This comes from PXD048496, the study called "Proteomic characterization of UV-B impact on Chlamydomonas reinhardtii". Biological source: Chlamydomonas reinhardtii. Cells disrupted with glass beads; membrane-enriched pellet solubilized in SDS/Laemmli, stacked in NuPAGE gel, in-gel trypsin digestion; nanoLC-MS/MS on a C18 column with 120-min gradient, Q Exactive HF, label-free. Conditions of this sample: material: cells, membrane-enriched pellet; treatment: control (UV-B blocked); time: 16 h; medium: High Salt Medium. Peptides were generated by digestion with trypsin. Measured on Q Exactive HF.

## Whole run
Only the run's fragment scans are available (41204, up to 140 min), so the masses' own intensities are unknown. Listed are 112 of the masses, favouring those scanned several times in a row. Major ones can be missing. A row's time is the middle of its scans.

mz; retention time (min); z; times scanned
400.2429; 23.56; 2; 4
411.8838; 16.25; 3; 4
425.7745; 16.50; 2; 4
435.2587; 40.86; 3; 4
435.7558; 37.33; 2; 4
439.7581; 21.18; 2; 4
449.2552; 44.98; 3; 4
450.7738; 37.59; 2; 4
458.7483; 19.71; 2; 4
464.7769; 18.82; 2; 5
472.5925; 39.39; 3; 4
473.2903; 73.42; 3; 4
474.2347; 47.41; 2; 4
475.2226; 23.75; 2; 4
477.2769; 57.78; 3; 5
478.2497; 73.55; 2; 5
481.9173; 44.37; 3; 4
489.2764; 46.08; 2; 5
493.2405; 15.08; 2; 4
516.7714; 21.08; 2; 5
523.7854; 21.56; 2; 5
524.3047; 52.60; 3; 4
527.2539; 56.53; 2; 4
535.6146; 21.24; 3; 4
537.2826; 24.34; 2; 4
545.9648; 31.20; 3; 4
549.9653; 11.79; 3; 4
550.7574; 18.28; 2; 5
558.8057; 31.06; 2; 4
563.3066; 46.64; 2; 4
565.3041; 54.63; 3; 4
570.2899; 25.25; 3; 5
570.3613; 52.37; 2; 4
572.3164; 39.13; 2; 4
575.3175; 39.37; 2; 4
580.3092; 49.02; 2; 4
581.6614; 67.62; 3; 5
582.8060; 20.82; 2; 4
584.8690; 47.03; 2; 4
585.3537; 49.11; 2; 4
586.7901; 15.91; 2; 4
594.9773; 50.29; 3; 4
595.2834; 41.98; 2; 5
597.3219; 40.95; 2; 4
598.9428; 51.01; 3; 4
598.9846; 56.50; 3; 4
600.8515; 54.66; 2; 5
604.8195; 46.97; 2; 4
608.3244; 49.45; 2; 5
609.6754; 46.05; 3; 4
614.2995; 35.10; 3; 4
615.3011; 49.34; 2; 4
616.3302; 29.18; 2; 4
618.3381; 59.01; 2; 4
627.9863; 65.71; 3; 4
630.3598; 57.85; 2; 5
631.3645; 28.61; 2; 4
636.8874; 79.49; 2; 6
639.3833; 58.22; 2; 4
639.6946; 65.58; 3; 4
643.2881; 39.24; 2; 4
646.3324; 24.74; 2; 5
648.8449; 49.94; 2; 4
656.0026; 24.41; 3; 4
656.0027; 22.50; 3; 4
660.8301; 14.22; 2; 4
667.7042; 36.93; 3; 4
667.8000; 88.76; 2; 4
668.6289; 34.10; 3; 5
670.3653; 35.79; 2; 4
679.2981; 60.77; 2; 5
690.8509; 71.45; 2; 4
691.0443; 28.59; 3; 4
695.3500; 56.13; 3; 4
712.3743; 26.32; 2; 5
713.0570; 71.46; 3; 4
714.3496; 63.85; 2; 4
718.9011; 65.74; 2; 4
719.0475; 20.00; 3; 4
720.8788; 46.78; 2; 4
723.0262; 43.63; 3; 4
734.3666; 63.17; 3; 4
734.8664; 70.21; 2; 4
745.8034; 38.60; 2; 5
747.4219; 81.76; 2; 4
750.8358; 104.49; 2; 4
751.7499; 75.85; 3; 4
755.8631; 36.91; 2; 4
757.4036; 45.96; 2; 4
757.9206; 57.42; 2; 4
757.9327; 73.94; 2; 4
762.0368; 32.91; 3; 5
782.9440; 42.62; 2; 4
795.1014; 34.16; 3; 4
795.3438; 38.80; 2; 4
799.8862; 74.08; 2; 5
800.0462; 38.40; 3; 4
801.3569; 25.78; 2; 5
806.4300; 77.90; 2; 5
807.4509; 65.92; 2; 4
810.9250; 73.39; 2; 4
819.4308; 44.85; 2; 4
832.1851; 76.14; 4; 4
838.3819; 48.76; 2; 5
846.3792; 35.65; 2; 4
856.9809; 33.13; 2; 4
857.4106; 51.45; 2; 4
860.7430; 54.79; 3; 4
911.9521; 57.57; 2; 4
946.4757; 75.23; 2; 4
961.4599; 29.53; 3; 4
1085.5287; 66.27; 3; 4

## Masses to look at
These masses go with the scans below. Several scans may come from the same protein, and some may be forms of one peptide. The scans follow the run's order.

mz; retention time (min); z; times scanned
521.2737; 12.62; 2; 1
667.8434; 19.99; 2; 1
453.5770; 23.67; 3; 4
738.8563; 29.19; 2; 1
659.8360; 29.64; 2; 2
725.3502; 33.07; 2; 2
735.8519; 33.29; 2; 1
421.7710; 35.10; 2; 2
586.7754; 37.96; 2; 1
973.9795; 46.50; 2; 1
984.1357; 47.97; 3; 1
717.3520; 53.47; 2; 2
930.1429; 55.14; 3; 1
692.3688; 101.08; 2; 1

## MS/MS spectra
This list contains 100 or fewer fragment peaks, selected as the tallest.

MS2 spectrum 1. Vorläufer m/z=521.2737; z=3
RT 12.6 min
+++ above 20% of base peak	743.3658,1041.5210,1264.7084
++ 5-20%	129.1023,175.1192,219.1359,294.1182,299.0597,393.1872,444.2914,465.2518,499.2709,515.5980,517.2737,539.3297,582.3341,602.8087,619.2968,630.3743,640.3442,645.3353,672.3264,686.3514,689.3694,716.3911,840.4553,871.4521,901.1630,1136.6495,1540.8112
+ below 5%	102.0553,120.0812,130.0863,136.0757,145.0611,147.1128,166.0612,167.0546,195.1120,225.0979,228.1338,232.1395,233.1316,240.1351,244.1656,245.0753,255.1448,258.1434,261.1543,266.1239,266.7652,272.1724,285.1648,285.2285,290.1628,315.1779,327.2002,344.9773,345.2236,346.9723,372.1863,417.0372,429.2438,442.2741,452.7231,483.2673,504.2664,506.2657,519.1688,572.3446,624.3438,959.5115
Assignment: [Formyl]-HQVLNAKPENVER
Assignment confidence: 90%
Source protein: Protein translocase subunit SecA (CHLRE_12g517900v5, A0A2K3D3X9)
Assignments: y_1 at 175.12 | y_4 at 517.27 | y_6 at 743.37 | y_6^2+ at 372.19 | y_7 at 871.45 | b_1 at 166.06 | b_2 at 294.12 | b_3 at 393.19 | b_4 at 506.27 | y_4-H2O at 499.27 | a_2 at 266.12 | precursor-NH3^3+ at 515.60 | int(VLN) at 327.20 | imm(E) at 102.06

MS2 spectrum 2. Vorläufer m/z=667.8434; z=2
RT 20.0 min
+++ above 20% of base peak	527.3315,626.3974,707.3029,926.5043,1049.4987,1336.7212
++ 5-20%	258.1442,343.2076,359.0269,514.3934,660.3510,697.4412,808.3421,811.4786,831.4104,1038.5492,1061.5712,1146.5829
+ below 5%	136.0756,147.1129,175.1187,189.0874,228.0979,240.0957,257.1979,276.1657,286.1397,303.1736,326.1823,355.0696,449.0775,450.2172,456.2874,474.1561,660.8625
Assignment: STGYDNAVALPAR
Assignment confidence: 90%
Source protein: Oxygen-evolving enhancer protein 1, chloroplastic (PSBO, P12853)
Assignments: y_1 at 175.12 | y_3 at 343.21 | y_4 at 456.29 | y_5 at 527.33 | y_6 at 626.40 | y_7 at 697.44 | y_8 at 811.48 | y_9 at 926.50 | y_11 at 1146.58 | b_2 at 189.09 | b_8 at 808.34 | y_3-NH3 at 326.18 | b_3-H2O at 228.10 | imm(Y) at 136.08

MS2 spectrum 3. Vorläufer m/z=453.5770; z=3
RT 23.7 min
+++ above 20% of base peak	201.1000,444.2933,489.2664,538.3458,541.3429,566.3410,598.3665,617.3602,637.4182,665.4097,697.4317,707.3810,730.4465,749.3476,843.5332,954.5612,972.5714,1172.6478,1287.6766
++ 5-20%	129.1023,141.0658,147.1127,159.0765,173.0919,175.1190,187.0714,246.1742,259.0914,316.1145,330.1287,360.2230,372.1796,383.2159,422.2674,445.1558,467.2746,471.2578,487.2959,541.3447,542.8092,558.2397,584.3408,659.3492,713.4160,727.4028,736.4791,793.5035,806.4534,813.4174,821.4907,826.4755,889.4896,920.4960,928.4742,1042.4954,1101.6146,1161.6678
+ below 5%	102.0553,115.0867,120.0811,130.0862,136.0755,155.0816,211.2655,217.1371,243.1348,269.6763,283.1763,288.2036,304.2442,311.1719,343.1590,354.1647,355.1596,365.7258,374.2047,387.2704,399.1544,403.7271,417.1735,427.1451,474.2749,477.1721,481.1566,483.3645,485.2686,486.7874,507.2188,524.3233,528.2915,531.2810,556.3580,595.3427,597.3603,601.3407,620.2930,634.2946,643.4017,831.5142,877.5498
Assignment: ADAEELLKENVK
Assignment confidence: 99%
Source protein: Oxygen-evolving enhancer protein 1, chloroplastic (PSBO, P12853)
Assignments: y_1 at 147.11 | y_3 at 360.22 | y_4 at 489.27 | y_5 at 617.36 | y_6 at 730.45 | y_6^2+ at 365.73 | y_7 at 843.53 | y_7^2+ at 422.27 | y_8 at 972.57 | y_8^2+ at 486.79 | y_9 at 1101.61 | y_10 at 1172.65 | y_11 at 1287.68 | b_2 at 187.07 | y_1-H2O at 129.10 | y_1-NH3 at 130.09 | y_4-H2O at 471.26 | y_6-NH3 at 713.42 | y_8-H2O at 954.56 | a_2 at 159.08 | int(DAE) at 316.11 | int(AEE) at 330.13 | int(ENV) at 343.16 | int(DAEE) at 445.16 | int(LKEN) at 485.27 | imm(E) at 102.06

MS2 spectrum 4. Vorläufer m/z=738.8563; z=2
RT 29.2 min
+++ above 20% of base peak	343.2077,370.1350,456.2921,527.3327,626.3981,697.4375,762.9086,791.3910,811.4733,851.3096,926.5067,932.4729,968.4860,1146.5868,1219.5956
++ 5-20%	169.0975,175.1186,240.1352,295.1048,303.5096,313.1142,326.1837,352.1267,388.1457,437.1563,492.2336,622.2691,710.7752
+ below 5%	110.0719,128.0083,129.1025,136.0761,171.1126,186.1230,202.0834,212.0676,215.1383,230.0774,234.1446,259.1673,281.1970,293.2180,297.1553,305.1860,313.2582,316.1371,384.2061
Compared with scan 2, this peptide measures about 142.03 Da heavier. Recurring here: that scan's y_3, y_4, y_5, y_6, y_7, y_8, y_9 and y_11.
Assignment: [Formyl]-GGSTGYDNAVALPAR
Assignment confidence: 90%
Source protein: Oxygen-evolving enhancer protein 1, chloroplastic (PSBO, P12853)
Assignments: y_1 at 175.12 | y_3 at 343.21 | y_4 at 456.29 | y_5 at 527.33 | y_6 at 626.40 | y_7 at 697.44 | y_8 at 811.47 | y_9 at 926.51 | y_11 at 1146.59 | b_3 at 230.08 | b_5 at 388.15 | b_9 at 851.31 | y_3-NH3 at 326.18 | b_3-H2O at 212.07 | b_4-H2O at 313.11 | b_5-H2O at 370.14 | a_3 at 202.08 | int(PA) at 169.10 | int(AV) at 171.11 | imm(Y) at 136.08

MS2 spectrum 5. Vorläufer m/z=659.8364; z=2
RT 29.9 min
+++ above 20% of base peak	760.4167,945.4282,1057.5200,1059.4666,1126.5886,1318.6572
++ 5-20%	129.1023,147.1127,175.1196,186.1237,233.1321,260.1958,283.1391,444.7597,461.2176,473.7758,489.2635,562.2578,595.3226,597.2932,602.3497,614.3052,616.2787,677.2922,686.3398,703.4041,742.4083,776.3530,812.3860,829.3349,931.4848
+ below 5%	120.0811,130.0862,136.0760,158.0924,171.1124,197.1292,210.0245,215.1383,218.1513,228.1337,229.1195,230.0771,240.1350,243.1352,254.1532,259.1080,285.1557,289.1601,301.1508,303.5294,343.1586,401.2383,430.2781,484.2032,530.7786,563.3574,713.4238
Assignment: [Gln->pyro-Glu]-QFDGKGTLDNIK
Assignment confidence: 99%
Source protein: a variant or close relative of Oxygen-evolving enhancer protein 1, chloroplastic (PSBO, P12853)
Assignments: y_1 at 147.11 | y_2 at 260.20 | y_4 at 489.26 | y_5 at 602.35 | y_6 at 703.40 | y_7 at 760.42 | y_8^2+ at 444.76 | y_10^2+ at 530.78 | b_2 at 259.11 | b_6 at 616.28 | b_9 at 945.43 | b_10 at 1059.47 | y_1-H2O at 129.10 | y_1-NH3 at 130.09 | y_7-H2O at 742.41 | y_11-H2O^2+ at 595.32 | b_8-H2O at 812.39 | precursor at 1318.66 | int(GK) at 186.12 | int(TL-H2O) at 197.13 | int(TL) at 215.14 | int(NI) at 228.13 | int(LD) at 229.12 | int(DN) at 230.08 | int(DGK) at 301.15 | int(LDN) at 343.16 | imm(F) at 120.08

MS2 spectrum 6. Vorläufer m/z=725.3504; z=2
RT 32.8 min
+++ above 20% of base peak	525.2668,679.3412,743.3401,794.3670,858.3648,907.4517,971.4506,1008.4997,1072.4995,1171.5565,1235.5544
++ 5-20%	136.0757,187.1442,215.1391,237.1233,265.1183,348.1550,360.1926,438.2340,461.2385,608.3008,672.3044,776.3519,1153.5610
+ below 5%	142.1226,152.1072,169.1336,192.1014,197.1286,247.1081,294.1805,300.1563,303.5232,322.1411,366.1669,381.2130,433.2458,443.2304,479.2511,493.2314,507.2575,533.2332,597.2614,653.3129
Assignment: LTYTLDAM[Oxidation]SGSFK
Assignment confidence: 99%
Source protein: Oxygen-evolving enhancer protein 1, chloroplastic (PSBO, P12853)
Assignments: y_2 at 294.18 | y_3 at 381.21 | y_4 at 438.23 | y_5 at 525.27 | y_6 at 672.30 | y_7 at 743.34 | y_8 at 858.36 | y_9 at 971.45 | y_10 at 1072.50 | y_11 at 1235.55 | b_2 at 215.14 | b_4 at 479.25 | y_5-H2O at 507.26 | y_6-CH4SO at 608.30 | y_7-CH4SO at 679.34 | y_8-CH4SO at 794.37 | y_9-CH4SO at 907.45 | y_10-CH4SO at 1008.50 | y_11-CH4SO at 1171.56 | b_2-H2O at 197.13 | b_3-H2O at 360.19 | b_4-H2O at 461.24 | a_2 at 187.14 | int(TY-CO) at 237.12 | int(TY-H2O) at 247.11 | int(TY) at 265.12 | int(LDA) at 300.16 | int(TYT-H2O) at 348.16 | int(TYT) at 366.17 | int(YTLD) at 493.23 | imm(Y) at 136.08

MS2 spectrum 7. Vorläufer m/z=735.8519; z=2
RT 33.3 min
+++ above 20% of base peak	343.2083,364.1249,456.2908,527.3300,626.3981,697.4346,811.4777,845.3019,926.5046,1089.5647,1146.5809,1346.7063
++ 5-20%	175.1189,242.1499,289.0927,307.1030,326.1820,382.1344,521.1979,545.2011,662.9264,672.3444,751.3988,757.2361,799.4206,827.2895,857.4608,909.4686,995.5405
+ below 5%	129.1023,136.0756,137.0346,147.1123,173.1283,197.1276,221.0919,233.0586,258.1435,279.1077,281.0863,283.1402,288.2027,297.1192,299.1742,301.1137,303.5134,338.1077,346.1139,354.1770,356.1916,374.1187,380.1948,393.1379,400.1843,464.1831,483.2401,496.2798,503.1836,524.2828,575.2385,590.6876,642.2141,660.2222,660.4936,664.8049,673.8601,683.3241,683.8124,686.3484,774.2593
Assignment: no peptide assigned

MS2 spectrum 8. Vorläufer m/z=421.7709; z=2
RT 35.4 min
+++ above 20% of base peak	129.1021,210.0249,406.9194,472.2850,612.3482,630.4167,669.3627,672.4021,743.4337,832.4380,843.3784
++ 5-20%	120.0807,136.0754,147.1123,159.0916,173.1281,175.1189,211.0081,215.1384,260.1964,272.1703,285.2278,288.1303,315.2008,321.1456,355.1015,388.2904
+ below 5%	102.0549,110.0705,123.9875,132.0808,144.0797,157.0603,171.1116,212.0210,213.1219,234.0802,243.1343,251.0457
Assignment: [Acetyl]-GILEKIK
Assignment confidence: 55%
Other possibilities: another sequence or form (45%)
Source protein: Uncharacterized protein (CHLRE_01g058886v5, A0A2K3E8F6), if the peptide is right
Assignments: y_1 at 147.11 | y_2 at 260.20 | y_3 at 388.29 | y_5 at 630.42 | b_2 at 213.12 | y_1-H2O at 129.10 | imm(E) at 102.05

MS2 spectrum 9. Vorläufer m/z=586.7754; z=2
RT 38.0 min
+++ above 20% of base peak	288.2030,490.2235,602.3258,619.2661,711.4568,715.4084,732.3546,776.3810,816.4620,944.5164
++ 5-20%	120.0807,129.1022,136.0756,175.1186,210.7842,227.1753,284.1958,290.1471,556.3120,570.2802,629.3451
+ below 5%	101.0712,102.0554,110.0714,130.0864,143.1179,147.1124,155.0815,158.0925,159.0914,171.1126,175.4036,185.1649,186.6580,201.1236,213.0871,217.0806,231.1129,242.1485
Assignment: [Gln->pyro-Glu]-QLSELEAEDR
Assignment confidence: 99%
Source protein: Protein translocase subunit SecA (CHLRE_12g517900v5, A0A2K3D3X9)
Assignments: y_1 at 175.12 | y_2 at 290.15 | y_4 at 490.22 | y_5 at 619.27 | y_6 at 732.35 | y_1-NH3 at 158.09 | imm(Q) at 101.07 | imm(E) at 102.06

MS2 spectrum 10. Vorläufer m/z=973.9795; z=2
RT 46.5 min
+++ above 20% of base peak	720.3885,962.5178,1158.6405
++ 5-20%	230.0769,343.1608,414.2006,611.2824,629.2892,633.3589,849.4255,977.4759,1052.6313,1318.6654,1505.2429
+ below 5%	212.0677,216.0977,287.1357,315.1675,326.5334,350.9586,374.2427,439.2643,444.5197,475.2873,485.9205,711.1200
Assignment: [Formyl]-GSGIANTC[Carbamidomethyl]PVLESGTTNLK
Assignment confidence: 85%
Other possibilities: another sequence or form (15%)
Source protein: Oxygen-evolving enhancer protein 1, chloroplastic (PSBO, P12853)
Assignments: y_3 at 374.24 | y_4 at 475.29 | y_6 at 633.36 | y_7 at 720.39 | y_8 at 849.43 | y_9 at 962.52 | y_11 at 1158.64 | y_12 at 1318.67 | b_3 at 230.08 | b_4 at 343.16 | b_5 at 414.20 | b_7 at 629.29 | b_3-H2O at 212.07 | b_7-H2O at 611.28 | a_4 at 315.17 | int(NT) at 216.10 | int(ANT) at 287.14

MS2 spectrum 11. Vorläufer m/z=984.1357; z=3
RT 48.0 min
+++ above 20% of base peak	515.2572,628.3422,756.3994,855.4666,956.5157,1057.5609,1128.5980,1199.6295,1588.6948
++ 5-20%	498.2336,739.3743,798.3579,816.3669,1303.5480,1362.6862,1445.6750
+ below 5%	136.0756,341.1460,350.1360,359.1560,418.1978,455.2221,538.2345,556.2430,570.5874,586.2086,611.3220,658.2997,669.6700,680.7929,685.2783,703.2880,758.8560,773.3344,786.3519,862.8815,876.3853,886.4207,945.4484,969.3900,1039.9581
Assignment: VGSDGSAELKEDDGIDYAATTVQLPGGER
Assignment confidence: 99%
Source protein: Oxygen-evolving enhancer protein 1, chloroplastic (PSBO, P12853)
Assignments: y_4 at 418.20 | y_5 at 515.26 | y_6 at 628.34 | y_7 at 756.40 | y_8 at 855.47 | y_9 at 956.52 | y_10 at 1057.56 | y_11 at 1128.60 | y_12 at 1199.63 | y_13 at 1362.69 | y_14^2+ at 739.37 | b_4 at 359.16 | b_8 at 703.29 | b_9 at 816.37 | b_13 at 1303.55 | b_14^2+ at 680.79 | b_16 at 1588.69 | b_17^2+ at 876.39 | y_5-NH3 at 498.23 | y_6-NH3 at 611.32 | b_4-H2O at 341.15 | b_7-H2O at 556.24 | b_8-H2O at 685.28 | b_9-H2O at 798.36 | b_21-NH3^2+ at 1039.96 | int(DYA) at 350.14 | imm(Y) at 136.08

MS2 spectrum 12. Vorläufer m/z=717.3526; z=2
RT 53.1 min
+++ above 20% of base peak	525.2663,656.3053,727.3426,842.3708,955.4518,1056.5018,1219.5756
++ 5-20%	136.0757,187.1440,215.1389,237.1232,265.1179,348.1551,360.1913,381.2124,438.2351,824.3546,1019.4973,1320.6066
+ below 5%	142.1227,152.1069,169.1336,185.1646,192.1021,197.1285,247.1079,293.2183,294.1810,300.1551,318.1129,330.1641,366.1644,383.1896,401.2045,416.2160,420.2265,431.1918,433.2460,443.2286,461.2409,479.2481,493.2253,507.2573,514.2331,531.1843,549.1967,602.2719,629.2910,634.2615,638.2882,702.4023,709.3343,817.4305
Compared with scan 6, the neutral mass is about 16.00 Da lighter. The peaks in common include that scan's b_2, b_4, y_2, y_3, y_4 and y_5. Shifted by that mass: scan 6's y_6 to 656.31, y_7 to 727.34, y_8 to 842.37, y_9 to 955.45, y_10 to 1056.50.
Assignment: LTYTLDAMSGSFK
Assignment confidence: 99%
Source protein: Oxygen-evolving enhancer protein 1, chloroplastic (PSBO, P12853)
Assignments: y_2 at 294.18 | y_3 at 381.21 | y_4 at 438.24 | y_5 at 525.27 | y_6 at 656.31 | y_7 at 727.34 | y_8 at 842.37 | y_9 at 955.45 | y_10 at 1056.50 | y_11 at 1219.58 | y_12 at 1320.61 | b_2 at 215.14 | b_4 at 479.25 | y_4-H2O at 420.23 | y_5-H2O at 507.26 | y_7-H2O at 709.33 | y_8-H2O at 824.35 | b_2-H2O at 197.13 | b_3-H2O at 360.19 | b_4-H2O at 461.24 | a_2 at 187.14 | int(TY-CO) at 237.12 | int(TY-H2O) at 247.11 | int(TY) at 265.12 | int(LDA) at 300.16 | int(DAM) at 318.11 | int(TLD) at 330.16 | int(TYT-H2O) at 348.16 | int(TYT) at 366.16 | int(TLDA) at 401.20 | int(YTLD) at 493.23 | imm(Y) at 136.08

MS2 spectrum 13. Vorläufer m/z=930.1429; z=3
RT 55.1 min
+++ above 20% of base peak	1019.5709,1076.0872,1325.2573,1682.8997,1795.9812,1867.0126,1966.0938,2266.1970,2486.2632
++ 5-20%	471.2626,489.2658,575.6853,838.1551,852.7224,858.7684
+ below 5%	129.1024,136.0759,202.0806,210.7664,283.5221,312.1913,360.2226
Assignment: GGSTGYDNAVALPARADAEELLKENVK
Assignment confidence: 90%
Source protein: Oxygen-evolving enhancer protein 1, chloroplastic (PSBO, P12853)
Assignments: y_3 at 360.22 | y_4 at 489.27 | y_15 at 1682.90 | y_16 at 1795.98 | y_17 at 1867.01 | y_18 at 1966.09 | y_20^2+ at 1076.09 | y_21 at 2266.20 | y_23 at 2486.26 | b_3 at 202.08 | y_1-H2O at 129.10 | imm(Y) at 136.08

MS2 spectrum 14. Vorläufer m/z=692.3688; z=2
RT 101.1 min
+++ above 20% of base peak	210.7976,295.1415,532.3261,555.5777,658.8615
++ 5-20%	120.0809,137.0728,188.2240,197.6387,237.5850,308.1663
Assignment: FFLSLEDPLFR
Assignment confidence: 60%
Other possibilities: another sequence or form (40%)
Source protein: Protein translocase subunit SecA (CHLRE_12g517900v5, A0A2K3D3X9), if the peptide is right
Assignments: y_4 at 532.33 | b_2 at 295.14 | imm(F) at 120.08

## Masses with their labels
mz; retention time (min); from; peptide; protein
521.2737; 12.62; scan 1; [Formyl]-HQVLNAKPENVER; Protein translocase subunit SecA (A0A2K3D3X9)
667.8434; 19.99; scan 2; STGYDNAVALPAR; PSBO
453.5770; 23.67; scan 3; ADAEELLKENVK; PSBO
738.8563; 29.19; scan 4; [Formyl]-GGSTGYDNAVALPAR; PSBO
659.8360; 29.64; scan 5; [Gln->pyro-Glu]-QFDGKGTLDNIK; a variant or close relative of PSBO
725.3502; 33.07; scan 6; LTYTLDAM[Oxidation]SGSFK; PSBO
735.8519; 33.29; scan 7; unknown; -
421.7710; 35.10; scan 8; [Acetyl]-GILEKIK (uncertain); Uncharacterized protein (A0A2K3E8F6), if the peptide is right
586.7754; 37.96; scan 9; [Gln->pyro-Glu]-QLSELEAEDR; Protein translocase subunit SecA (A0A2K3D3X9)
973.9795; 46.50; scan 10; [Formyl]-GSGIANTC[Carbamidomethyl]PVLESGTTNLK; PSBO
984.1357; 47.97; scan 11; VGSDGSAELKEDDGIDYAATTVQLPGGER; PSBO
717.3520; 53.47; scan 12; LTYTLDAMSGSFK; PSBO
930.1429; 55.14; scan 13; GGSTGYDNAVALPARADAEELLKENVK; PSBO
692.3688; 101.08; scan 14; FFLSLEDPLFR (uncertain); Protein translocase subunit SecA (A0A2K3D3X9), if the peptide is right

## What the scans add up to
- Scans 1 and 9: 2 peptides of Protein translocase subunit SecA (CHLRE_12g517900v5, A0A2K3D3X9). These scans cover residues 525-537 and 644-653 of its 1029 residues. Scan 14 may belong here too.
- Scans 2, 3, 4, 5, 6, 10, 11, 12 and 13: 8 peptides of Oxygen-evolving enhancer protein 1, chloroplastic (PSBO, P12853) or of its close relatives.